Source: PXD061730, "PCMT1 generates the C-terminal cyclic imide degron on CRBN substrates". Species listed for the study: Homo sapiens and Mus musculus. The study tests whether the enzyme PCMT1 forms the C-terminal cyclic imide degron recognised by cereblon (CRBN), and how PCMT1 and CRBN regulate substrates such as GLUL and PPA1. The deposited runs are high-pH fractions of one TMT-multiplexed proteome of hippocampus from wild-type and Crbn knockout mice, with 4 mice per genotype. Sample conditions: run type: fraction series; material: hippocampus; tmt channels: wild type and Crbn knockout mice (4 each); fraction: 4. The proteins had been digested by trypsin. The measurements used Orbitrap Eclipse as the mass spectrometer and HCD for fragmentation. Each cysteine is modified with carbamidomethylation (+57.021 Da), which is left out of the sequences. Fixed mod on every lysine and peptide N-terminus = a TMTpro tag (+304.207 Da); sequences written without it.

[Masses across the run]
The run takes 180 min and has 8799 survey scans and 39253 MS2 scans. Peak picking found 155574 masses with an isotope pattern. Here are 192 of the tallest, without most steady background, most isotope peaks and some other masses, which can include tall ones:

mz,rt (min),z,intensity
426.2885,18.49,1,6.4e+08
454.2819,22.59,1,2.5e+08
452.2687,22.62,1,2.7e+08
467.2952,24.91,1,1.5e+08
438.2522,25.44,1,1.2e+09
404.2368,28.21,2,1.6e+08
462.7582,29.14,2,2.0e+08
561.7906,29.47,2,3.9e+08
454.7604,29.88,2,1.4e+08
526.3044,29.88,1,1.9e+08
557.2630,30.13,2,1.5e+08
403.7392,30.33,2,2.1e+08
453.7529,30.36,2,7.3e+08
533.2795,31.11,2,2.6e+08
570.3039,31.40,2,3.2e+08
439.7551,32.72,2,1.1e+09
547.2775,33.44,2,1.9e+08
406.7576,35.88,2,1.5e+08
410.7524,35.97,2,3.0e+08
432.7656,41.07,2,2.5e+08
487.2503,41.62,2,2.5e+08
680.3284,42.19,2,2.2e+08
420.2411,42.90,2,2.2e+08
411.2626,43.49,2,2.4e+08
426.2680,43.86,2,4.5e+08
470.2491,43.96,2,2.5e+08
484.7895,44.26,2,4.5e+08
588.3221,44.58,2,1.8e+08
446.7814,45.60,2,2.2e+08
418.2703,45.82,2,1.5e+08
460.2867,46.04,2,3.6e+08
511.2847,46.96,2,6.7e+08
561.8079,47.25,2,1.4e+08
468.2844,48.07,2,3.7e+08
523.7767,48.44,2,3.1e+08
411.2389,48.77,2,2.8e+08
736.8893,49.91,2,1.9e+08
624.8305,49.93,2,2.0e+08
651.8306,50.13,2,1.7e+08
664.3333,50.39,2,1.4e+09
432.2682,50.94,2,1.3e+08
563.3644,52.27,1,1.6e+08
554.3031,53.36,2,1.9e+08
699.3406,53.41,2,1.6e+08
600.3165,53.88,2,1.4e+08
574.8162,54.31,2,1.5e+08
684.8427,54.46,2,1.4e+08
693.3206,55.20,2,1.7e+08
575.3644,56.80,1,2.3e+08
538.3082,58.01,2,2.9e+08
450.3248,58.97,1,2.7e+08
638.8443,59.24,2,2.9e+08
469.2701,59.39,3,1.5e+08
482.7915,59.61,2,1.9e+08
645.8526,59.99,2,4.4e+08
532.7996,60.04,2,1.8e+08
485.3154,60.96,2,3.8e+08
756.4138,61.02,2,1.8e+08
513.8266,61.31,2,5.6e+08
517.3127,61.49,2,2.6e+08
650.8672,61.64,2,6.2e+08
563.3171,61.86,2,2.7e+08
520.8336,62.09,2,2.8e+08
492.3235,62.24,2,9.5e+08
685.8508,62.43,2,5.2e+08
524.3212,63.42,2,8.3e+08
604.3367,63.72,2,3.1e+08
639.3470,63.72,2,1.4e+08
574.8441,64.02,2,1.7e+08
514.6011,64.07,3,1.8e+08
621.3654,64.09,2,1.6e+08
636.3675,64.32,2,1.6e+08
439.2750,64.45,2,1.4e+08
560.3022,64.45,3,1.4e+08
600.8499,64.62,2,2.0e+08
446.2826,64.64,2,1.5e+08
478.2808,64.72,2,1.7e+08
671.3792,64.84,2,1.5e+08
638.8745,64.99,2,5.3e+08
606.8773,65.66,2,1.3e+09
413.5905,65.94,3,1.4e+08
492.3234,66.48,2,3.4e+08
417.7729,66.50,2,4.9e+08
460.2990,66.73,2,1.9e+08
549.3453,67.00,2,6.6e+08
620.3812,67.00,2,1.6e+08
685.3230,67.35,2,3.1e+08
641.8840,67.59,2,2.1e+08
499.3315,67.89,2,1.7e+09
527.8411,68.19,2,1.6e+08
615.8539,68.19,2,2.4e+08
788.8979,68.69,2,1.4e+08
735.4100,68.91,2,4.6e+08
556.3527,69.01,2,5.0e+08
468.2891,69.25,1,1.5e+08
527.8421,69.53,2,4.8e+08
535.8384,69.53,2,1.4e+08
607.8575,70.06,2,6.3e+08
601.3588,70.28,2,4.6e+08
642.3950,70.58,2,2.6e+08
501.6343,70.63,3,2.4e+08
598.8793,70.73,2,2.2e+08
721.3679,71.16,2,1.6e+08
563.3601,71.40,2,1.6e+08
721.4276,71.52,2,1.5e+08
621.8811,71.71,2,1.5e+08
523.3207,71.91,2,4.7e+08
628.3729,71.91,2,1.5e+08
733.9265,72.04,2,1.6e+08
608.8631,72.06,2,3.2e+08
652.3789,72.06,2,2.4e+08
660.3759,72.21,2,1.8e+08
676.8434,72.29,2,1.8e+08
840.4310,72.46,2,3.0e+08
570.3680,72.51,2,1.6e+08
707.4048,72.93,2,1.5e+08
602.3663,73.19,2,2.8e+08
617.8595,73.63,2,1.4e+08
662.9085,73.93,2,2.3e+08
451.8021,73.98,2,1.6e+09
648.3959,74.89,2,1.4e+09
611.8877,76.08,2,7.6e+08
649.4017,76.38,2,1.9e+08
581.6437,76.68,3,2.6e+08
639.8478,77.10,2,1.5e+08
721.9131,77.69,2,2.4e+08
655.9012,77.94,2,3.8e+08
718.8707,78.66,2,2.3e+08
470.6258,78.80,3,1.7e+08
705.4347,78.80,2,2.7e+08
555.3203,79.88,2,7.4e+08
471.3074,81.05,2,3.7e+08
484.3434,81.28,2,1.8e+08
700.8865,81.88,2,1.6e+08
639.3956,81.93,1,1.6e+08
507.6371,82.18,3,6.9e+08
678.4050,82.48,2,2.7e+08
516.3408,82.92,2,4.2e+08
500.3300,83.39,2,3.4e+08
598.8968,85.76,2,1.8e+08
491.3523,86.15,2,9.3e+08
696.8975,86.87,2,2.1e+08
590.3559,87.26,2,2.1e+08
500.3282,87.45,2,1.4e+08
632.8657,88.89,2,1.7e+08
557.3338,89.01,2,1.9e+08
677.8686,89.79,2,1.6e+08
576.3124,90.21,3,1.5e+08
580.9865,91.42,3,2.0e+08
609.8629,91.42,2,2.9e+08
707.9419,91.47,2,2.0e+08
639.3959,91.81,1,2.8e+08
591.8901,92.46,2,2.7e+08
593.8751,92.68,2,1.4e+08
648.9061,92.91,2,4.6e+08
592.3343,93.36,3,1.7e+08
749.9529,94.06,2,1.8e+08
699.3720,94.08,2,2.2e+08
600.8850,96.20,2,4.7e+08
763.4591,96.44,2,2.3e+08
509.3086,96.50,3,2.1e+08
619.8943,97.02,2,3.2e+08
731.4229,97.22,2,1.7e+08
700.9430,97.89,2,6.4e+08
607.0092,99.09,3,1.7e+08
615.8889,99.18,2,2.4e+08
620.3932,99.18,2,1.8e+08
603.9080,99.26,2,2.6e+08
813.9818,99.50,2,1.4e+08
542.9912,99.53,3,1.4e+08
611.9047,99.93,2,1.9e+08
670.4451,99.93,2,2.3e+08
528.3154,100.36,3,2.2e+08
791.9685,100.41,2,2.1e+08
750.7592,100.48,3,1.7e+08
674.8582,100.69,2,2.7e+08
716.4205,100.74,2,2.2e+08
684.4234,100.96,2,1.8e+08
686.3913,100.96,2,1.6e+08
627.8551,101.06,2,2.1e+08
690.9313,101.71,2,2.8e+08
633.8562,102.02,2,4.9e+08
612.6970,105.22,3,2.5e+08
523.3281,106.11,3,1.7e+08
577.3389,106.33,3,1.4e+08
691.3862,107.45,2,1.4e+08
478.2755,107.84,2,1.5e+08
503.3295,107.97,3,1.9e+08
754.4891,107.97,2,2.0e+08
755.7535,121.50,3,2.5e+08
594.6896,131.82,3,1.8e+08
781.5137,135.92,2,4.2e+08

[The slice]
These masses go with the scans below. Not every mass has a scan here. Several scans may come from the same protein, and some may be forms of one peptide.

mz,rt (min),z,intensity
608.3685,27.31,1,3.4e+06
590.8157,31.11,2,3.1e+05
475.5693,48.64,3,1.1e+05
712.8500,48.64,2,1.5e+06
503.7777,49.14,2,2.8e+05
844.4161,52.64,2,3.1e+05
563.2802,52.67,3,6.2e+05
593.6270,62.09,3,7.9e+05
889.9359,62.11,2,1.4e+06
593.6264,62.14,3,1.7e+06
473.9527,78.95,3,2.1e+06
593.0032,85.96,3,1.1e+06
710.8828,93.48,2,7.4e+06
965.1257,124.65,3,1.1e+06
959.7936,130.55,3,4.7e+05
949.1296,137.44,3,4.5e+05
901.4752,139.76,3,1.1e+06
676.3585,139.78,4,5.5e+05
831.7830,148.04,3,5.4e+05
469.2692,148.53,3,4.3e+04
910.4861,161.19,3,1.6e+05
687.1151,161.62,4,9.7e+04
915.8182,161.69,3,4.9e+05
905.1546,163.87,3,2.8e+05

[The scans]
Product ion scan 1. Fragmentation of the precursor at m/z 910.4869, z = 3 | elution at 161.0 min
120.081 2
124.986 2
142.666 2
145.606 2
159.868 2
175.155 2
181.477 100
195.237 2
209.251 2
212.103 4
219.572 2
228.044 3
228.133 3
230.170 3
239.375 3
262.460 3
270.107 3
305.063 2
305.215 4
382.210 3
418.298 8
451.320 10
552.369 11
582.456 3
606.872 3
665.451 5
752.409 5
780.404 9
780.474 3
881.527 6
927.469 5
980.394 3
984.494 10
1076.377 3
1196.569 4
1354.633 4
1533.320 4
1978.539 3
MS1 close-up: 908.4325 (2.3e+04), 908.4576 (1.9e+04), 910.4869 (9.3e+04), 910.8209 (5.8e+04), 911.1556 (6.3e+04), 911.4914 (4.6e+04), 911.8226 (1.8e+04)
Possible peptides:
1. IW[+15.9949]CFGPDGTGPNILTDITK (0.90)
From: Elongation factor 2 (Eef2, P58252)
Peak annotations:
120.081 2 "F immonium"
124.986 2 "?"
142.666 2 "?"
145.606 2 "?"
159.868 2 "?"
175.155 2 "?"
181.477 100 "?"
195.237 2 "?"
209.251 2 "?"
212.103 4 "?"
219.572 2 "?"
228.044 3 "?"
228.133 3 "?"
230.170 3 "?"
239.375 3 "?"
262.460 3 "?"
270.107 3 "GPD internal"
305.063 2 "?"
305.215 4 "intact tag"
382.210 3 "GPNI internal"
418.298 8 "b1"
451.320 10 "y1"
552.369 11 "y2"
582.456 3 "?"
606.872 3 "?"
665.451 5 "y3"
752.409 5 "a3"
780.404 9 "b3"
780.474 3 "y4"
881.527 6 "y5"
927.469 5 "b4"
980.394 3 "?"
984.494 10 "b5"
1076.377 3 "?"
1196.569 4 "b7"
1354.633 4 "b9"
1533.320 4 "?"
1978.539 3 "?"

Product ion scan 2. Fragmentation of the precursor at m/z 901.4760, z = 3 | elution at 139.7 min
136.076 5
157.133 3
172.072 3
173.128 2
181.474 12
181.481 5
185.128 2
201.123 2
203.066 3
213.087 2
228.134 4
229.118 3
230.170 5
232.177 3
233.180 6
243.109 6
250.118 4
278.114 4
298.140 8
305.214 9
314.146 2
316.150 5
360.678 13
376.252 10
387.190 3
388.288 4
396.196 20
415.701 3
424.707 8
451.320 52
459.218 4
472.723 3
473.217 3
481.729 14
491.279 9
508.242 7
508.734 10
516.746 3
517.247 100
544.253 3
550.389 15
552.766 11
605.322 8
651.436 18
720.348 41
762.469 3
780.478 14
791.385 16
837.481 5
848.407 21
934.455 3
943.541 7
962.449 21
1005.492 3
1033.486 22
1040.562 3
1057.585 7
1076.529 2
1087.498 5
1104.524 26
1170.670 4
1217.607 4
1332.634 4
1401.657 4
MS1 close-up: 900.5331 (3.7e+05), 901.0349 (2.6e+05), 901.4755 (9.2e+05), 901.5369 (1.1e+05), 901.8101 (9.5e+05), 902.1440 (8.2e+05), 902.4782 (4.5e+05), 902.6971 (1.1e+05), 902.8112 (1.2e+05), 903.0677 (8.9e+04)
Possible peptides:
1. ADNDAGNAAIDSLLNYETVK (0.99)
From: Iron-sulfur clusters transporter ABCB7, mitochondrial (Abcb7, Q61102)
Peak annotations:
136.076 5 "Y immonium"
157.133 3 "AI-CO internal"
172.072 3 "GN internal"
173.128 2 "SL-CO internal"
181.474 12 "?"
181.481 5 "?"
185.128 2 "AI internal"
201.123 2 "SL internal"
203.066 3 "DS internal"
213.087 2 "?"
228.134 4 "LN internal"
229.118 3 "ID internal"
230.170 5 "?"
232.177 3 "?"
233.180 6 "?"
243.109 6 "AGN internal"
250.118 4 "NY-CO internal"
278.114 4 "NY internal"
298.140 8 "IDS-H2O internal"
305.214 9 "intact tag"
314.146 2 "AGNA internal"
316.150 5 "IDS internal"
360.678 13 "?"
376.252 10 "b1"
387.190 3 "AIDS internal"
388.288 4 "?"
396.196 20 "?"
415.701 3 "?"
424.707 8 "?"
451.320 52 "y1"
459.218 4 "?"
472.723 3 "?"
473.217 3 "?"
481.729 14 "?"
491.279 9 "b2"
508.242 7 "?"
508.734 10 "?"
516.746 3 "?"
517.247 100 "?"
544.253 3 "?"
550.389 15 "y2"
552.766 11 "?"
605.322 8 "b3"
651.436 18 "y3"
720.348 41 "b4"
762.469 3 "y4-H2O"
780.478 14 "y4"
791.385 16 "b5"
837.481 5 "?"
848.407 21 "b6"
934.455 3 "a7"
943.541 7 "y5"
962.449 21 "b7"
1005.492 3 "a8"
1033.486 22 "b8"
1040.562 3 "y6-NH3"
1057.585 7 "y6"
1076.529 2 "a9"
1087.498 5 "b9-NH3"
1104.524 26 "b9"
1170.670 4 "y7"
1217.607 4 "b10"
1332.634 4 "b11"
1401.657 4 "b12-H2O"

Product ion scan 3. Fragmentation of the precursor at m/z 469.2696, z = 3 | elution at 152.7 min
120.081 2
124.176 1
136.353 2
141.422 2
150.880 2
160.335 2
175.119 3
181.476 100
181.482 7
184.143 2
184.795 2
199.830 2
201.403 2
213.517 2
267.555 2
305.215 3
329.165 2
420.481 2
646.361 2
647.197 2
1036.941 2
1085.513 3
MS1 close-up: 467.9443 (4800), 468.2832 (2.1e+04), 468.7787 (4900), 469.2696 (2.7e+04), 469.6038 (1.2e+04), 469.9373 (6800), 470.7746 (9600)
Possible peptides: unassigned

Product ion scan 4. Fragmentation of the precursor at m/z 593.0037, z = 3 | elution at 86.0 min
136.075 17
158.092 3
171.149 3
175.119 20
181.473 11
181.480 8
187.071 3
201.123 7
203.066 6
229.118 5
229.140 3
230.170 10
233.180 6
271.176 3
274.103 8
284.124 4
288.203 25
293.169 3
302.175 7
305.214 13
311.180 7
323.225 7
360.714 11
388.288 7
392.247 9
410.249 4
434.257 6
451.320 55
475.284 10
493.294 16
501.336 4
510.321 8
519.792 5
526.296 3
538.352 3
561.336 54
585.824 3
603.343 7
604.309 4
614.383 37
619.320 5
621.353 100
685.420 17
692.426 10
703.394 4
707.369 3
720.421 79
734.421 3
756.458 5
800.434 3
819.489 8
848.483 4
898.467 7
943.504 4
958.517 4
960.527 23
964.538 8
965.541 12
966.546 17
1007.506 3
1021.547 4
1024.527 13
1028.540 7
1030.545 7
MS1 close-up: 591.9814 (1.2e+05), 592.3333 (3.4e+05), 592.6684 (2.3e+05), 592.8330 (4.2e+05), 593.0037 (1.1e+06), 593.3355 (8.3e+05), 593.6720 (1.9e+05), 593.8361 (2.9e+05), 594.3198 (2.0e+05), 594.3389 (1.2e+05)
Possible peptides:
1. STQVVSDAAYK (0.99)
From: LIM zinc-binding domain-containing Nebulette (Nebl, Q9DC07)
Peak annotations:
136.075 17 "Y immonium"
158.092 3 "?"
171.149 3 "?"
175.119 20 "?"
181.473 11 "?"
181.480 8 "?"
187.071 3 "DA internal"
201.123 7 "?"
203.066 6 "SD internal"
229.118 5 "?"
229.140 3 "?"
230.170 10 "?"
233.180 6 "?"
271.176 3 "?"
274.103 8 "SDA internal"
284.124 4 "?"
288.203 25 "?"
293.169 3 "?"
302.175 7 "?"
305.214 13 "intact tag"
311.180 7 "?"
323.225 7 "?"
360.714 11 "?"
388.288 7 "?"
392.247 9 "b1"
410.249 4 "?"
434.257 6 "?"
451.320 55 "y1"
475.284 10 "b2-H2O"
493.294 16 "b2"
501.336 4 "?"
510.321 8 "?"
519.792 5 "?"
526.296 3 "?"
538.352 3 "?"
561.336 54 "?"
585.824 3 "?"
603.343 7 "b3-H2O"
604.309 4 "?"
614.383 37 "y2"
619.320 5 "?"
621.353 100 "b3"
685.420 17 "y3"
692.426 10 "a4"
703.394 4 "b4-NH3"
707.369 3 "?"
720.421 79 "b4"
734.421 3 "?"
756.458 5 "y4"
800.434 3 "?"
819.489 8 "b5"
848.483 4 "?"
898.467 7 "?"
943.504 4 "?"
958.517 4 "y6"
960.527 23 "?"
964.538 8 "?"
965.541 12 "?"
966.546 17 "?"
1007.506 3 "?"
1021.547 4 "b7"
1024.527 13 "?"
1028.540 7 "?"
1030.545 7 "?"

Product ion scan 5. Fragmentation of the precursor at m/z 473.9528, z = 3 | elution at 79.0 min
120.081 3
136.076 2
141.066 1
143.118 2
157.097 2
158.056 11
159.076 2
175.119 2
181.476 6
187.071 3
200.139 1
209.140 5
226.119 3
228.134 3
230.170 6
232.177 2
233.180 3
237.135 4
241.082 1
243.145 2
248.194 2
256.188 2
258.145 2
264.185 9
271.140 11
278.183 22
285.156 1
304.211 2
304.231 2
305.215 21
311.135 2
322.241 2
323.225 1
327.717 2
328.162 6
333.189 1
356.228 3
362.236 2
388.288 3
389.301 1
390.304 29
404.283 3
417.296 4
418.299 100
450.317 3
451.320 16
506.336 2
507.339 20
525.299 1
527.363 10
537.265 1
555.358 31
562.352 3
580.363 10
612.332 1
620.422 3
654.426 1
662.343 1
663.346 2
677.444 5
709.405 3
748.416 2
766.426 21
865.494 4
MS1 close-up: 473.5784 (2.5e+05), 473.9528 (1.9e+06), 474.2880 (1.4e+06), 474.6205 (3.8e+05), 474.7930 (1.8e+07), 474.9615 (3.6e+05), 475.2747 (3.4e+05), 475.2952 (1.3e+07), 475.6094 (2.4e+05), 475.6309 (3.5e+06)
Possible peptides:
1. IHVGEEK (0.99)
From: Seizure 6-like protein (Sez6l, Q6P1D5)
Peak annotations:
120.081 3 "?"
136.076 2 "?"
141.066 1 "?"
143.118 2 "?"
157.097 2 "VG internal"
158.056 11 "?"
159.076 2 "GE-CO internal"
175.119 2 "?"
181.476 6 "?"
187.071 3 "GE internal"
200.139 1 "?"
209.140 5 "HV-CO internal"
226.119 3 "?"
228.134 3 "?"
230.170 6 "?"
232.177 2 "?"
233.180 3 "?"
237.135 4 "HV internal"
241.082 1 "?"
243.145 2 "?"
248.194 2 "?"
256.188 2 "?"
258.145 2 "?"
264.185 9 "?"
271.140 11 "?"
278.183 22 "b2++"
285.156 1 "?"
304.211 2 "?"
304.231 2 "?"
305.215 21 "intact tag"
311.135 2 "?"
322.241 2 "?"
323.225 1 "?"
327.717 2 "b3++"
328.162 6 "?"
333.189 1 "?"
356.228 3 "b4++"
362.236 2 "?"
388.288 3 "?"
389.301 1 "?"
390.304 29 "a1"
404.283 3 "?"
417.296 4 "?"
418.299 100 "b1"
450.317 3 "?"
451.320 16 "y1"
506.336 2 "?"
507.339 20 "?"
525.299 1 "?"
527.363 10 "a2"
537.265 1 "?"
555.358 31 "b2"
562.352 3 "y2-H2O"
580.363 10 "y2"
612.332 1 "?"
620.422 3 "?"
654.426 1 "b3"
662.343 1 "?"
663.346 2 "?"
677.444 5 "?"
709.405 3 "y3"
748.416 2 "y4-H2O"
766.426 21 "y4"
865.494 4 "y5"

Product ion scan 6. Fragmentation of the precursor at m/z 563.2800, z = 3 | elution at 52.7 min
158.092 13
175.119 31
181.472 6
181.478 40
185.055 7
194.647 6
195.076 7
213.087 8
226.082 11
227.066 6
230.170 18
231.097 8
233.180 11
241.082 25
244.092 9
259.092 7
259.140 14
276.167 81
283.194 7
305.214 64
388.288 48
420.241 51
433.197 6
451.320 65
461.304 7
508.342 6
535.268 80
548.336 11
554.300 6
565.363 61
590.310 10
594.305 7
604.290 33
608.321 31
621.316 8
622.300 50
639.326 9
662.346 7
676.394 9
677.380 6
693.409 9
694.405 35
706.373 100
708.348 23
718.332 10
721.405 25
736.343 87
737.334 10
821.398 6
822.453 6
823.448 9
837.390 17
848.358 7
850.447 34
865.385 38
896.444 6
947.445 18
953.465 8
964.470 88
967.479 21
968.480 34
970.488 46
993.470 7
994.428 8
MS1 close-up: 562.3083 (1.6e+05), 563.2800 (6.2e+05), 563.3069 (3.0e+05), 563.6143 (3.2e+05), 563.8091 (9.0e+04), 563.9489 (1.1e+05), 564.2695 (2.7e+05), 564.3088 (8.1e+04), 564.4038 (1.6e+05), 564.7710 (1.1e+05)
Possible peptides:
1. DDSNEEENK (0.99)
From: Thioredoxin-related transmembrane protein 4 (Tmx4, Q8C0L0)
Peak annotations:
158.092 13 "?"
175.119 31 "?"
181.472 6 "?"
181.478 40 "?"
185.055 7 "?"
194.647 6 "?"
195.076 7 "?"
213.087 8 "?"
226.082 11 "?"
227.066 6 "?"
230.170 18 "?"
231.097 8 "?"
233.180 11 "?"
241.082 25 "?"
244.092 9 "?"
259.092 7 "?"
259.140 14 "?"
276.167 81 "?"
283.194 7 "?"
305.214 64 "intact tag"
388.288 48 "?"
420.241 51 "b1"
433.197 6 "?"
451.320 65 "y1"
461.304 7 "?"
508.342 6 "?"
535.268 80 "b2"
548.336 11 "y2-NH3"
554.300 6 "?"
565.363 61 "y2"
590.310 10 "?"
594.305 7 "a3"
604.290 33 "b3-H2O"
608.321 31 "?"
621.316 8 "?"
622.300 50 "b3"
639.326 9 "?"
662.346 7 "?"
676.394 9 "y3-H2O"
677.380 6 "y3-NH3"
693.409 9 "?"
694.405 35 "y3"
706.373 100 "?"
708.348 23 "a4"
718.332 10 "b4-H2O"
721.405 25 "?"
736.343 87 "b4"
737.334 10 "?"
821.398 6 "?"
822.453 6 "?"
823.448 9 "y4"
837.390 17 "a5"
848.358 7 "b5-NH3"
850.447 34 "?"
865.385 38 "b5"
896.444 6 "?"
947.445 18 "?"
953.465 8 "?"
964.470 88 "?"
967.479 21 "?"
968.480 34 "?"
970.488 46 "?"
993.470 7 "?"
994.428 8 "b6"
Likely also present: DTSLETR (2+), giving 175.12 y1, 276.17 y2, 608.32 b3, 706.37 y6, 721.41 b4, 850.45 b5

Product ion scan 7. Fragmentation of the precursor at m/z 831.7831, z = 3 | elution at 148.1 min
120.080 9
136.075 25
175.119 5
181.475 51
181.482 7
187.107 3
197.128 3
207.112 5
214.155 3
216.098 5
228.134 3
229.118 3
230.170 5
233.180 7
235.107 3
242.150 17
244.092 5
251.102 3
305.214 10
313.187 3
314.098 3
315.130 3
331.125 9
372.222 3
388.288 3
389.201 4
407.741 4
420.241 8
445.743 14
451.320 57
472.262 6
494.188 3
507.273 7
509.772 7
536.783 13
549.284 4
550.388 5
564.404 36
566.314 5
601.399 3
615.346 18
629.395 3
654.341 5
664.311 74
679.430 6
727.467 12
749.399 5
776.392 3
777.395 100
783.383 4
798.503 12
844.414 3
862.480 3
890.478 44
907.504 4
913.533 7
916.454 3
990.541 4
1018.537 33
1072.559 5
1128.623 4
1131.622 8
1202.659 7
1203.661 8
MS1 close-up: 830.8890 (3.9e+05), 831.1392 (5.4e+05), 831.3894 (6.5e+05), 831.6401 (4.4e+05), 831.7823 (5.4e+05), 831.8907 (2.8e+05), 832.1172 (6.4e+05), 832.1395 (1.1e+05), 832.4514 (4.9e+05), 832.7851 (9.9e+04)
Possible peptides:
1. DEDILQLAYSQDAYLK (0.99)
From: Rho GTPase-activating protein 23 (Arhgap23, Q69ZH9)
Peak annotations:
120.080 9 "?"
136.075 25 "Y immonium"
175.119 5 "?"
181.475 51 "?"
181.482 7 "?"
187.107 3 "?"
197.128 3 "?"
207.112 5 "AY-CO internal"
214.155 3 "LQ-CO internal"
216.098 5 "SQ internal"
228.134 3 "?"
229.118 3 "DI internal"
230.170 5 "?"
233.180 7 "?"
235.107 3 "AY internal"
242.150 17 "LQ internal"
244.092 5 "QD internal"
251.102 3 "YS internal"
305.214 10 "intact tag"
313.187 3 "QLA internal"
314.098 3 "?"
315.130 3 "QDA internal"
331.125 9 "SQD internal"
372.222 3 "?"
388.288 3 "?"
389.201 4 "?"
407.741 4 "?"
420.241 8 "b1"
445.743 14 "?"
451.320 57 "y1"
472.262 6 "?"
494.188 3 "YSQD internal"
507.273 7 "?"
509.772 7 "?"
536.783 13 "?"
549.284 4 "b2"
550.388 5 "?"
564.404 36 "y2"
566.314 5 "?"
601.399 3 "?"
615.346 18 "?"
629.395 3 "?"
654.341 5 "?"
664.311 74 "b3"
679.430 6 "?"
727.467 12 "y3"
749.399 5 "a4"
776.392 3 "?"
777.395 100 "b4"
783.383 4 "?"
798.503 12 "y4"
844.414 3 "?"
862.480 3 "a5"
890.478 44 "b5"
907.504 4 "?"
913.533 7 "y5"
916.454 3 "?"
990.541 4 "a6"
1018.537 33 "b6"
1072.559 5 "?"
1128.623 4 "y7"
1131.622 8 "b7"
1202.659 7 "b8"
1203.661 8 "b8 iso1"

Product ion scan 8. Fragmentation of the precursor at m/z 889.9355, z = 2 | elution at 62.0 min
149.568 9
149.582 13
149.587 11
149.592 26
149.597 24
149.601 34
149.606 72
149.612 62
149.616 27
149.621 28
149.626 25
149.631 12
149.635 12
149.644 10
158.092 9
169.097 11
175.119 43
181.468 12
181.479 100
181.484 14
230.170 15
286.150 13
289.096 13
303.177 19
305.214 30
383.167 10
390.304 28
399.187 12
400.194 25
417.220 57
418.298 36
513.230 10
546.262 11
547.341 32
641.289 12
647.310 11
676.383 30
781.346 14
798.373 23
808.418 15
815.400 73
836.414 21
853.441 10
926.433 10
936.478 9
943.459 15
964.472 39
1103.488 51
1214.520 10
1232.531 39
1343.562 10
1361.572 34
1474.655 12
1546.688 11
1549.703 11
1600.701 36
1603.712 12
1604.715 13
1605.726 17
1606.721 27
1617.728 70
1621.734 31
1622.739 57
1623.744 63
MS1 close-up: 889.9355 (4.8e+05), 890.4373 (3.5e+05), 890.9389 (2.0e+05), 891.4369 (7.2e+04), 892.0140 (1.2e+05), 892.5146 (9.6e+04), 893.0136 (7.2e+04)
Possible peptides:
1. LEECQPATENQR (0.99)
From: Rho GTPase-activating protein 23 (Arhgap23, Q69ZH9)
Peak annotations:
149.568 9 "?"
149.582 13 "?"
149.587 11 "?"
149.592 26 "?"
149.597 24 "?"
149.601 34 "?"
149.606 72 "?"
149.612 62 "?"
149.616 27 "?"
149.621 28 "?"
149.626 25 "?"
149.631 12 "?"
149.635 12 "?"
149.644 10 "?"
158.092 9 "y1-NH3"
169.097 11 "?"
175.119 43 "y1"
181.468 12 "?"
181.479 100 "?"
181.484 14 "?"
230.170 15 "?"
286.150 13 "y2-NH3"
289.096 13 "?"
303.177 19 "y2"
305.214 30 "intact tag"
383.167 10 "?"
390.304 28 "a1"
399.187 12 "PATE internal"
400.194 25 "y3-NH3"
417.220 57 "y3"
418.298 36 "b1"
513.230 10 "PATEN internal"
546.262 11 "y4"
547.341 32 "b2"
641.289 12 "PATENQ internal"
647.310 11 "y5"
676.383 30 "b3"
781.346 14 "?"
798.373 23 "y7-NH3"
808.418 15 "a4"
815.400 73 "y7"
836.414 21 "b4"
853.441 10 "?"
926.433 10 "y8-NH3"
936.478 9 "a5"
943.459 15 "y8"
964.472 39 "b5"
1103.488 51 "y9"
1214.520 10 "y10-H2O"
1232.531 39 "y10"
1343.562 10 "y11-H2O"
1361.572 34 "y11"
1474.655 12 "?"
1546.688 11 "?"
1549.703 11 "?"
1600.701 36 "?"
1603.712 12 "?"
1604.715 13 "?"
1605.726 17 "?"
1606.721 27 "?"
1617.728 70 "?"
1621.734 31 "?"
1622.739 57 "?"
1623.744 63 "?"

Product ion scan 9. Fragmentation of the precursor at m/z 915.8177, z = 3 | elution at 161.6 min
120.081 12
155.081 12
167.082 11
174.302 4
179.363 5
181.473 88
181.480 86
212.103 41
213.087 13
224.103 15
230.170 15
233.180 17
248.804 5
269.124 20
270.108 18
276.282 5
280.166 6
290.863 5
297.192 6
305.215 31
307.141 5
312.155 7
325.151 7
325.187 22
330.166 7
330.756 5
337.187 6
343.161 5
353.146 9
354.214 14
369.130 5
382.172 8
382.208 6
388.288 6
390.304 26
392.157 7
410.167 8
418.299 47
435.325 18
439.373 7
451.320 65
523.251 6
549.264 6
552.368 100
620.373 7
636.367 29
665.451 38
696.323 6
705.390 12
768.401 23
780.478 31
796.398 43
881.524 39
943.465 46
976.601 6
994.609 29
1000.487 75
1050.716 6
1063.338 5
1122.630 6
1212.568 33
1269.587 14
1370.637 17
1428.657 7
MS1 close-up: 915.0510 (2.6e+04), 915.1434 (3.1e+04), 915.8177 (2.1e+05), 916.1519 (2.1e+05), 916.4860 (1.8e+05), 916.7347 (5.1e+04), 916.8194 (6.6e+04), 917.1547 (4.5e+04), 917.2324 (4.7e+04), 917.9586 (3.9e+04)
Relative to scan 1, this peptide measures about 15.99 Da heavier. Recurring here: that scan's b1, y1, y2, y3, y4 and y5. Shifted by that mass: that scan's b3 to 796.40, b4 to 943.47, b5 to 1000.49, b7 to 1212.57, b9 to 1370.64.
Possible peptides:
1. IW[+31.9898]CFGPDGTGPNILTDITK (0.90)
From: Elongation factor 2 (Eef2, P58252)
Peak annotations:
120.081 12 "F immonium"
155.081 12 "GP internal"
167.082 11 "?"
174.302 4 "?"
179.363 5 "?"
181.473 88 "?"
181.480 86 "?"
212.103 41 "PN internal"
213.087 13 "PD internal"
224.103 15 "?"
230.170 15 "?"
233.180 17 "?"
248.804 5 "?"
269.124 20 "GPN internal"
270.108 18 "GPD internal"
276.282 5 "?"
280.166 6 "?"
290.863 5 "?"
297.192 6 "?"
305.215 31 "intact tag"
307.141 5 "?"
312.155 7 "LTD-H2O internal"
325.151 7 "?"
325.187 22 "PNI internal"
330.166 7 "LTD internal"
330.756 5 "?"
337.187 6 "?"
343.161 5 "?"
353.146 9 "?"
354.214 14 "?"
369.130 5 "?"
382.172 8 "?"
382.208 6 "GPNI internal"
388.288 6 "?"
390.304 26 "a1"
392.157 7 "?"
410.167 8 "?"
418.299 47 "b1"
435.325 18 "?"
439.373 7 "?"
451.320 65 "y1"
523.251 6 "?"
549.264 6 "?"
552.368 100 "y2"
620.373 7 "?"
636.367 29 "b2"
665.451 38 "y3"
696.323 6 "?"
705.390 12 "?"
768.401 23 "a3"
780.478 31 "y4"
796.398 43 "b3"
881.524 39 "y5"
943.465 46 "b4"
976.601 6 "y6-H2O"
994.609 29 "y6"
1000.487 75 "b5"
1050.716 6 "?"
1063.338 5 "?"
1122.630 6 "?"
1212.568 33 "b7"
1269.587 14 "b8"
1370.637 17 "b9"
1428.657 7 "?"

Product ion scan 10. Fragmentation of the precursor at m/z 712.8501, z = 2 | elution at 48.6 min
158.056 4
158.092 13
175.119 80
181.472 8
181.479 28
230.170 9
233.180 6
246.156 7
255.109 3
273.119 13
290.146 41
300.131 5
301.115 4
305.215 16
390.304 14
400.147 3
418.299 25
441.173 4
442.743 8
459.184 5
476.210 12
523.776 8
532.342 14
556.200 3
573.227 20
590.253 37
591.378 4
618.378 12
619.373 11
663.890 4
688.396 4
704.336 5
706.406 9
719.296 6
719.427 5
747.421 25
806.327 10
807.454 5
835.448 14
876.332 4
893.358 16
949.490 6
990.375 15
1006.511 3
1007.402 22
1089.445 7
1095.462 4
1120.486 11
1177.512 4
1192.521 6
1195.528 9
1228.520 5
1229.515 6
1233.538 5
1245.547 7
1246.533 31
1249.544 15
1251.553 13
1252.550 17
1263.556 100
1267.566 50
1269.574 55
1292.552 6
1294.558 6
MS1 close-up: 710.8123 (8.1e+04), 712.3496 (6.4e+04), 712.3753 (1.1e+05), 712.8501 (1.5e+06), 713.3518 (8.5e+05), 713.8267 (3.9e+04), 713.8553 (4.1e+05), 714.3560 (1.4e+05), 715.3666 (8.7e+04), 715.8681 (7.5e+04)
Possible peptides:
1. LNSSENGEDR (0.99)
From: Arginine/serine-rich coiled-coil protein 2 (Rsrc2, A2RTL5)
Peak annotations:
158.056 4 "?"
158.092 13 "y1-NH3"
175.119 80 "y1"
181.472 8 "?"
181.479 28 "?"
230.170 9 "?"
233.180 6 "?"
246.156 7 "?"
255.109 3 "?"
273.119 13 "y2-NH3"
290.146 41 "y2"
300.131 5 "?"
301.115 4 "ENG internal"
305.215 16 "intact tag"
390.304 14 "a1"
400.147 3 "?"
418.299 25 "b1"
441.173 4 "?"
442.743 8 "?"
459.184 5 "y4-NH3"
476.210 12 "y4"
523.776 8 "?"
532.342 14 "b2"
556.200 3 "?"
573.227 20 "y5-NH3"
590.253 37 "y5"
591.378 4 "a3"
618.378 12 "?"
619.373 11 "b3"
663.890 4 "?"
688.396 4 "b4-H2O"
704.336 5 "parent-NH3++"
706.406 9 "b4"
719.296 6 "y6"
719.427 5 "?"
747.421 25 "?"
806.327 10 "y7"
807.454 5 "a5"
835.448 14 "b5"
876.332 4 "y8-NH3"
893.358 16 "y8"
949.490 6 "b6"
990.375 15 "y9-NH3"
1006.511 3 "b7"
1007.402 22 "y9"
1089.445 7 "?"
1095.462 4 "?"
1120.486 11 "?"
1177.512 4 "?"
1192.521 6 "?"
1195.528 9 "?"
1228.520 5 "?"
1229.515 6 "?"
1233.538 5 "?"
1245.547 7 "?"
1246.533 31 "?"
1249.544 15 "?"
1251.553 13 "?"
1252.550 17 "?"
1263.556 100 "?"
1267.566 50 "?"
1269.574 55 "?"
1292.552 6 "?"
1294.558 6 "?"

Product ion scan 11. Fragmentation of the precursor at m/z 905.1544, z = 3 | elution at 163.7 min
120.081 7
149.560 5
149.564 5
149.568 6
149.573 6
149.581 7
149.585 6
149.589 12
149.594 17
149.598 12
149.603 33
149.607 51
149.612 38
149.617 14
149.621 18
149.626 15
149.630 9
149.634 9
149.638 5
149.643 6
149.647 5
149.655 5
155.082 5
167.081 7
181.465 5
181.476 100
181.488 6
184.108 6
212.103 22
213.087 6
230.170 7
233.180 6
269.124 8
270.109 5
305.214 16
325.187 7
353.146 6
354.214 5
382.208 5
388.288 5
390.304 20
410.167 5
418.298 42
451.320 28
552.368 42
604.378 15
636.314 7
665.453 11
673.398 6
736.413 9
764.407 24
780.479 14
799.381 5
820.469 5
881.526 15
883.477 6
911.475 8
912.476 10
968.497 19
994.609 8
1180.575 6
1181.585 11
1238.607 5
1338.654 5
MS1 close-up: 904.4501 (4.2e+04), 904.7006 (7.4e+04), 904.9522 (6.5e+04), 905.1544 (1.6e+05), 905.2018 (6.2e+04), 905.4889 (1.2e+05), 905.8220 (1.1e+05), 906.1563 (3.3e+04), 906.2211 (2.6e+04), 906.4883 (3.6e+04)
Compared with scan 1, this peptide measures about 16.00 Da lighter. Recurring here: that scan's b1, y1, y2, y3, y4 and y5. Shifted by that mass: that scan's b3 to 764.41, b4 to 911.48, b5 to 968.50, b7 to 1180.58, b9 to 1338.65.
Possible peptides:
1. IWCFGPDGTGPNILTDITK (0.99)
From: Elongation factor 2 (Eef2, P58252)
Peak annotations:
120.081 7 "F immonium"
149.560 5 "?"
149.564 5 "?"
149.568 6 "?"
149.573 6 "?"
149.581 7 "?"
149.585 6 "?"
149.589 12 "?"
149.594 17 "?"
149.598 12 "?"
149.603 33 "?"
149.607 51 "?"
149.612 38 "?"
149.617 14 "?"
149.621 18 "?"
149.626 15 "?"
149.630 9 "?"
149.634 9 "?"
149.638 5 "?"
149.643 6 "?"
149.647 5 "?"
149.655 5 "?"
155.082 5 "?"
167.081 7 "?"
181.465 5 "?"
181.476 100 "?"
181.488 6 "?"
184.108 6 "?"
212.103 22 "?"
213.087 6 "?"
230.170 7 "?"
233.180 6 "?"
269.124 8 "GPN internal"
270.109 5 "GPD internal"
305.214 16 "intact tag"
325.187 7 "PNI internal"
353.146 6 "?"
354.214 5 "?"
382.208 5 "GPNI internal"
388.288 5 "?"
390.304 20 "a1"
410.167 5 "?"
418.298 42 "b1"
451.320 28 "y1"
552.368 42 "y2"
604.378 15 "b2"
636.314 7 "?"
665.453 11 "y3"
673.398 6 "?"
736.413 9 "a3"
764.407 24 "b3"
780.479 14 "y4"
799.381 5 "?"
820.469 5 "?"
881.526 15 "y5"
883.477 6 "a4"
911.475 8 "b4"
912.476 10 "?"
968.497 19 "b5"
994.609 8 "y6"
1180.575 6 "b7"
1181.585 11 "?"
1238.607 5 "?"
1338.654 5 "b9"

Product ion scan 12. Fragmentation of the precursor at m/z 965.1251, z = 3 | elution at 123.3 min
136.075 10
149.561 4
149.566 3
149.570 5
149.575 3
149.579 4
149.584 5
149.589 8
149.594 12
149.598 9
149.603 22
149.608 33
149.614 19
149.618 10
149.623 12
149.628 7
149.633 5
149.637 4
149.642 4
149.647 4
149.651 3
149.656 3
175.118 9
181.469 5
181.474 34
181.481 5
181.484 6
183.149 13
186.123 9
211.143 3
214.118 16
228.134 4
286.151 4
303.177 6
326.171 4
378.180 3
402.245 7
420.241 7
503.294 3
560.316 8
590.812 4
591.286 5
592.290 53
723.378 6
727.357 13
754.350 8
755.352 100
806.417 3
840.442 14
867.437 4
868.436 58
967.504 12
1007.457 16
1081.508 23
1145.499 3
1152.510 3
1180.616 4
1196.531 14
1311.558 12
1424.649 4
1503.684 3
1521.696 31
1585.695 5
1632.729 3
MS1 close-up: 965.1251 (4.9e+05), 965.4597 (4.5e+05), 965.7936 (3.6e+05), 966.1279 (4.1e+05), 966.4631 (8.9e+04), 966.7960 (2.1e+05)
Possible peptides:
1. DGDYIVNVQPIDDGW[+31.9898]M[+15.9949]YGTVQR (0.85)
2. something else (0.15)
From: LIM zinc-binding domain-containing Nebulette (Nebl, Q9DC07)
Peak annotations:
136.075 10 "Y immonium"
149.561 4 "?"
149.566 3 "?"
149.570 5 "?"
149.575 3 "?"
149.579 4 "?"
149.584 5 "?"
149.589 8 "?"
149.594 12 "?"
149.598 9 "?"
149.603 22 "?"
149.608 33 "?"
149.614 19 "?"
149.618 10 "?"
149.623 12 "?"
149.628 7 "?"
149.633 5 "?"
149.637 4 "?"
149.642 4 "?"
149.647 4 "?"
149.651 3 "?"
149.656 3 "?"
175.118 9 "y1"
181.469 5 "?"
181.474 34 "?"
181.481 5 "?"
181.484 6 "?"
183.149 13 "PI-CO internal"
186.123 9 "VN-CO internal"
211.143 3 "PI internal"
214.118 16 "VN internal"
228.134 4 "VQ internal"
286.151 4 "y2-NH3"
303.177 6 "y2"
326.171 4 "PID internal"
378.180 3 "?"
402.245 7 "y3"
420.241 7 "b1"
503.294 3 "y4"
560.316 8 "y5"
590.812 4 "?"
591.286 5 "?"
592.290 53 "b3"
723.378 6 "y6"
727.357 13 "a4"
754.350 8 "?"
755.352 100 "b4"
806.417 3 "y7-CH4SO"
840.442 14 "a5"
867.437 4 "?"
868.436 58 "b5"
967.504 12 "b6"
1007.457 16 "?"
1081.508 23 "y9-CH4SO"
1145.499 3 "y9"
1152.510 3 "?"
1180.616 4 "b8"
1196.531 14 "y10-CH4SO"
1311.558 12 "y11-CH4SO"
1424.649 4 "y12-CH4SO"
1503.684 3 "?"
1521.696 31 "y13-CH4SO"
1585.695 5 "y13"
1632.729 3 "?"

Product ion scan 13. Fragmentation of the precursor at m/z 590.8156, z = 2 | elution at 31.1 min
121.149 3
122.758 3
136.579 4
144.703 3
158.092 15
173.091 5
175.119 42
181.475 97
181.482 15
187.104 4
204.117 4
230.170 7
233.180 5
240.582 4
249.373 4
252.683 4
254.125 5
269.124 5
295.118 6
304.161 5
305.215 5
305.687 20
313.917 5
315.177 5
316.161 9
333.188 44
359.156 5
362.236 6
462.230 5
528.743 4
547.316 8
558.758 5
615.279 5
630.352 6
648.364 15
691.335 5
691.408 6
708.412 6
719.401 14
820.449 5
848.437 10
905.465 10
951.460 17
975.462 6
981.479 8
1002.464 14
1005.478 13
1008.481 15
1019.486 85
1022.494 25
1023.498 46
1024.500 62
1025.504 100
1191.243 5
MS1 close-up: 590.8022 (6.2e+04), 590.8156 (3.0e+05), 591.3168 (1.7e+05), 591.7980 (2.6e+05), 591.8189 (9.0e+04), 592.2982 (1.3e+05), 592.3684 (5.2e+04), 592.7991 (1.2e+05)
Possible peptides:
1. GQGTAEGTR (0.99)
From: TYRO protein tyrosine kinase-binding protein (Tyrobp, O54885)
Peak annotations:
121.149 3 "?"
122.758 3 "?"
136.579 4 "?"
144.703 3 "?"
158.092 15 "y1-NH3"
173.091 5 "?"
175.119 42 "y1"
181.475 97 "?"
181.482 15 "?"
187.104 4 "?"
204.117 4 "?"
230.170 7 "?"
233.180 5 "?"
240.582 4 "?"
249.373 4 "?"
252.683 4 "?"
254.125 5 "?"
269.124 5 "?"
295.118 6 "?"
304.161 5 "?"
305.215 5 "intact tag"
305.687 20 "?"
313.917 5 "?"
315.177 5 "y3-H2O"
316.161 9 "y3-NH3"
333.188 44 "y3"
359.156 5 "GTAE internal"
362.236 6 "b1"
462.230 5 "y4"
528.743 4 "?"
547.316 8 "b3"
558.758 5 "?"
615.279 5 "?"
630.352 6 "b4-H2O"
648.364 15 "b4"
691.335 5 "y7"
691.408 6 "a5"
708.412 6 "?"
719.401 14 "b5"
820.449 5 "a6"
848.437 10 "b6"
905.465 10 "b7"
951.460 17 "?"
975.462 6 "?"
981.479 8 "?"
1002.464 14 "?"
1005.478 13 "?"
1008.481 15 "?"
1019.486 85 "?"
1022.494 25 "?"
1023.498 46 "?"
1024.500 62 "?"
1025.504 100 "?"
1191.243 5 "?"

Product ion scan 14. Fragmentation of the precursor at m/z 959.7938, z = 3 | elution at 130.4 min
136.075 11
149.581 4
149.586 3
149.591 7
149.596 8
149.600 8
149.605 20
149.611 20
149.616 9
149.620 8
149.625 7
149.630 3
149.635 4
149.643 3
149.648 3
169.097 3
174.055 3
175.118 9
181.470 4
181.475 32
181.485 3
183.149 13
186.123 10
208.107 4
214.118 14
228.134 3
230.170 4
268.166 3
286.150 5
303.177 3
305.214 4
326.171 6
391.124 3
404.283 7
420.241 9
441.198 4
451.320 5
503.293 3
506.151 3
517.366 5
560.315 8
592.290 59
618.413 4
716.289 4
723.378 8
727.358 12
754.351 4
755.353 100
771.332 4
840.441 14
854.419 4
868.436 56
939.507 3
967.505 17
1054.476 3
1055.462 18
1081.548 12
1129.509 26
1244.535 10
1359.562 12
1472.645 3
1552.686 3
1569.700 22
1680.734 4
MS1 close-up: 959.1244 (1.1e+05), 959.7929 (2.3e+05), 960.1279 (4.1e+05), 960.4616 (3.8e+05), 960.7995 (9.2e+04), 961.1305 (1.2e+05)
Compared with scan 12, this peptide measures about 15.99 Da lighter. Shared peaks include that scan's b4, b5, b6, y1, y2, y4, y5 and y6. Moved by the same mass: that scan's y9 to 1129.51, y13 to 1569.70.
Possible peptides:
1. DGDYIVNVQPIDDGW[+31.9898]MYGTVQR (0.90)
From: LIM zinc-binding domain-containing Nebulette (Nebl, Q9DC07)
Peak annotations:
136.075 11 "Y immonium"
149.581 4 "?"
149.586 3 "?"
149.591 7 "?"
149.596 8 "?"
149.600 8 "?"
149.605 20 "?"
149.611 20 "?"
149.616 9 "?"
149.620 8 "?"
149.625 7 "?"
149.630 3 "?"
149.635 4 "?"
149.643 3 "?"
149.648 3 "?"
169.097 3 "?"
174.055 3 "?"
175.118 9 "y1"
181.470 4 "?"
181.475 32 "?"
181.485 3 "?"
183.149 13 "?"
186.123 10 "VN-CO internal"
208.107 4 "?"
214.118 14 "VN internal"
228.134 3 "VQ internal"
230.170 4 "?"
268.166 3 "?"
286.150 5 "y2-NH3"
303.177 3 "y2"
305.214 4 "intact tag"
326.171 6 "PID internal"
391.124 3 "DGW[+31.9898] internal"
404.283 7 "?"
420.241 9 "b1"
441.198 4 "PIDD internal"
451.320 5 "?"
503.293 3 "y4"
506.151 3 "DDGW[+31.9898] internal"
517.366 5 "?"
560.315 8 "y5"
592.290 59 "b3"
618.413 4 "?"
716.289 4 "PIDDGW[+31.9898] internal"
723.378 8 "y6"
727.358 12 "a4"
754.351 4 "?"
755.353 100 "b4"
771.332 4 "?"
840.441 14 "a5"
854.419 4 "y7"
868.436 56 "b5"
939.507 3 "a6"
967.505 17 "b6"
1054.476 3 "y8-H2O"
1055.462 18 "y8-NH3"
1081.548 12 "b7"
1129.509 26 "y9"
1244.535 10 "y10"
1359.562 12 "y11"
1472.645 3 "y12"
1552.686 3 "y13-NH3"
1569.700 22 "y13"
1680.734 4 "y14-NH3"

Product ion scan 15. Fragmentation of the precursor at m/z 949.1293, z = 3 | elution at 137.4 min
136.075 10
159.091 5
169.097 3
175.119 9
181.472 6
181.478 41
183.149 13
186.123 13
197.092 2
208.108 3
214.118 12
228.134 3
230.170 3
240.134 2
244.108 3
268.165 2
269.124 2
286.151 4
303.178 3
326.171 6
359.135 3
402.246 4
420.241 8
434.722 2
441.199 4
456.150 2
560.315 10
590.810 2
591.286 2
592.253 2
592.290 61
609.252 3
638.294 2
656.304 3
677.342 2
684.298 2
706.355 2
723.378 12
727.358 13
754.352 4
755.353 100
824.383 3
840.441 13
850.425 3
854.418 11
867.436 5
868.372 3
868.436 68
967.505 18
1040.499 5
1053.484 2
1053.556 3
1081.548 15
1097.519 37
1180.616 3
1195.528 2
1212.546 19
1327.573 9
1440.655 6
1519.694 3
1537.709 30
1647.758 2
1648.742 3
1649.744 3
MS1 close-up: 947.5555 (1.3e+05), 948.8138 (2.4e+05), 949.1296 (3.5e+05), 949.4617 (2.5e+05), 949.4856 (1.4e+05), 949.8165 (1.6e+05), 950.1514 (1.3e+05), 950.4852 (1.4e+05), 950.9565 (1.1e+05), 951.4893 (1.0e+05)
Against scan 14, the neutral mass is about 31.99 Da lighter. The peaks in common include that scan's b5, b6, b7, y1, y2, y5, y6 and y7. Shifted by that mass: scan 14's y9 to 1097.52, y10 to 1212.55, y11 to 1327.57, y12 to 1440.66, y13 to 1537.71.
Possible peptides:
1. DGDYIVNVQPIDDGWMYGTVQR (0.99)
From: LIM zinc-binding domain-containing Nebulette (Nebl, Q9DC07)
Peak annotations:
136.075 10 "Y immonium"
159.091 5 "W immonium"
169.097 3 "?"
175.119 9 "y1"
181.472 6 "?"
181.478 41 "?"
183.149 13 "?"
186.123 13 "VN-CO internal"
197.092 2 "?"
208.108 3 "?"
214.118 12 "VN internal"
228.134 3 "VQ internal"
230.170 3 "?"
240.134 2 "?"
244.108 3 "GW internal"
268.165 2 "?"
269.124 2 "?"
286.151 4 "y2-NH3"
303.178 3 "y2"
326.171 6 "PID internal"
359.135 3 "DGW internal"
402.246 4 "y3"
420.241 8 "b1"
434.722 2 "?"
441.199 4 "PIDD internal"
456.150 2 "?"
560.315 10 "y5"
590.810 2 "?"
591.286 2 "?"
592.253 2 "?"
592.290 61 "b3"
609.252 3 "?"
638.294 2 "?"
656.304 3 "?"
677.342 2 "?"
684.298 2 "PIDDGW internal"
706.355 2 "y6-NH3"
723.378 12 "y6"
727.358 13 "a4"
754.352 4 "?"
755.353 100 "b4"
824.383 3 "y14-H2O++"
840.441 13 "a5"
850.425 3 "b5-H2O"
854.418 11 "y7"
867.436 5 "?"
868.372 3 "?"
868.436 68 "b5"
967.505 18 "b6"
1040.499 5 "y8"
1053.484 2 "?"
1053.556 3 "a7"
1081.548 15 "b7"
1097.519 37 "y9"
1180.616 3 "b8"
1195.528 2 "y10-NH3"
1212.546 19 "y10"
1327.573 9 "y11"
1440.655 6 "y12"
1519.694 3 "y13-H2O"
1537.709 30 "y13"
1647.758 2 "y14-H2O"
1648.742 3 "y14-NH3"
1649.744 3 "y14-NH3 iso1"

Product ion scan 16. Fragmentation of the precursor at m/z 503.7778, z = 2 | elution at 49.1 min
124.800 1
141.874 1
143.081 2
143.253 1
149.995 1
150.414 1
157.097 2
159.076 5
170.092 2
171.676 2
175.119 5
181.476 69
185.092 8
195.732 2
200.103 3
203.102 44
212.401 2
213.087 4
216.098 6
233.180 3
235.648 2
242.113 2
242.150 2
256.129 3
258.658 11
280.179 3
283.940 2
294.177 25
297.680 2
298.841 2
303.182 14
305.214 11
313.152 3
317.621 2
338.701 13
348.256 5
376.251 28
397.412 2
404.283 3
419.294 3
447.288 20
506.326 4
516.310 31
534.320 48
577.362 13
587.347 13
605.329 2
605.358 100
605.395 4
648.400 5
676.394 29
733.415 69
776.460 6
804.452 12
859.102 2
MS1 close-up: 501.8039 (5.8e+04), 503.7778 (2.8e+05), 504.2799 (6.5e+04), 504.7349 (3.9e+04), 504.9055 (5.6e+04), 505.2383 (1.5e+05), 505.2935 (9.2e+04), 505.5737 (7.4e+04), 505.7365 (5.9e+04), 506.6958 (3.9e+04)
Possible peptides:
1. AASAAGASP (0.99)
From: Alkyldihydroxyacetonephosphate synthase, peroxisomal (Agps, Q8C0I1)
Peak annotations:
124.800 1 "?"
141.874 1 "?"
143.081 2 "AA internal"
143.253 1 "?"
149.995 1 "?"
150.414 1 "?"
157.097 2 "?"
159.076 5 "AS internal"
170.092 2 "?"
171.676 2 "?"
175.119 5 "?"
181.476 69 "?"
185.092 8 "y2-H2O"
195.732 2 "?"
200.103 3 "AAG internal"
203.102 44 "y2"
212.401 2 "?"
213.087 4 "?"
216.098 6 "GAS internal"
233.180 3 "?"
235.648 2 "?"
242.113 2 "?"
242.150 2 "?"
256.129 3 "y3-H2O"
258.658 11 "?"
280.179 3 "?"
283.940 2 "?"
294.177 25 "?"
297.680 2 "?"
298.841 2 "?"
303.182 14 "?"
305.214 11 "intact tag"
313.152 3 "y4-H2O"
317.621 2 "?"
338.701 13 "?"
348.256 5 "a1"
376.251 28 "b1"
397.412 2 "?"
404.283 3 "?"
419.294 3 "a2"
447.288 20 "b2"
506.326 4 "a3"
516.310 31 "b3-H2O"
534.320 48 "b3"
577.362 13 "a4"
587.347 13 "b4-H2O"
605.329 2 "?"
605.358 100 "b4"
605.395 4 "?"
648.400 5 "a5"
676.394 29 "b5"
733.415 69 "b6"
776.460 6 "a7"
804.452 12 "b7"
859.102 2 "?"

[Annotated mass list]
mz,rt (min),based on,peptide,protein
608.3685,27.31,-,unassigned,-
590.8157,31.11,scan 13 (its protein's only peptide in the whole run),GQGTAEGTR,Tyrobp (rests on one peptide)
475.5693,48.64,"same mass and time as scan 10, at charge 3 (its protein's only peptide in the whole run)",LNSSENGEDR,Rsrc2 (rests on one peptide)
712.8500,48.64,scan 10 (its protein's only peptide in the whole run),LNSSENGEDR,Rsrc2 (rests on one peptide)
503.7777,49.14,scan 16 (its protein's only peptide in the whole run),AASAAGASP,Agps (rests on one peptide)
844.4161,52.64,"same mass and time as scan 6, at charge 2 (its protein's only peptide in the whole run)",DDSNEEENK,Tmx4 (rests on one peptide)
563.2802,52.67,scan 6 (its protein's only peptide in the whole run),DDSNEEENK,Tmx4 (rests on one peptide)
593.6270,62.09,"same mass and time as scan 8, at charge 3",LEECQPATENQR,Arhgap23
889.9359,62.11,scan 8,LEECQPATENQR,Arhgap23
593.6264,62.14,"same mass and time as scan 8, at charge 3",LEECQPATENQR,Arhgap23
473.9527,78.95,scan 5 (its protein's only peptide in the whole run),IHVGEEK,Sez6l (rests on one peptide)
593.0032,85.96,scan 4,STQVVSDAAYK,Nebl
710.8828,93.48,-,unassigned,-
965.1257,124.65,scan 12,DGDYIVNVQPIDDGW[+31.9898]M[+15.9949]YGTVQR,Nebl
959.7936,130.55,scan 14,DGDYIVNVQPIDDGW[+31.9898]MYGTVQR,Nebl
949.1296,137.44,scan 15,DGDYIVNVQPIDDGWMYGTVQR,Nebl
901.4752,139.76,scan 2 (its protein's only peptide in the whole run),ADNDAGNAAIDSLLNYETVK,Abcb7 (rests on one peptide)
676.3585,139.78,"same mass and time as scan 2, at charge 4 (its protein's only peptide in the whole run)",ADNDAGNAAIDSLLNYETVK,Abcb7 (rests on one peptide)
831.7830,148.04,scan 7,DEDILQLAYSQDAYLK,Arhgap23
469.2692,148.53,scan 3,unassigned,-
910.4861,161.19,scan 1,IW[+15.9949]CFGPDGTGPNILTDITK,Eef2
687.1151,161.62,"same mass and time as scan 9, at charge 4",IW[+31.9898]CFGPDGTGPNILTDITK,Eef2
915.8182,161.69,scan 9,IW[+31.9898]CFGPDGTGPNILTDITK,Eef2
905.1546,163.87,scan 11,IWCFGPDGTGPNILTDITK,Eef2

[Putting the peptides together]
- Scans 4, 12, 14 and 15: 2 peptides of LIM zinc-binding domain-containing Nebulette (Nebl, Q9DC07). These scans cover residues 149-159 and 233-254 of its 270 residues.
- Scans 7 and 8: 2 peptides of Rho GTPase-activating protein 23 (Arhgap23, Q69ZH9). These scans cover residues 155-170 and 903-914 of its 1483 residues.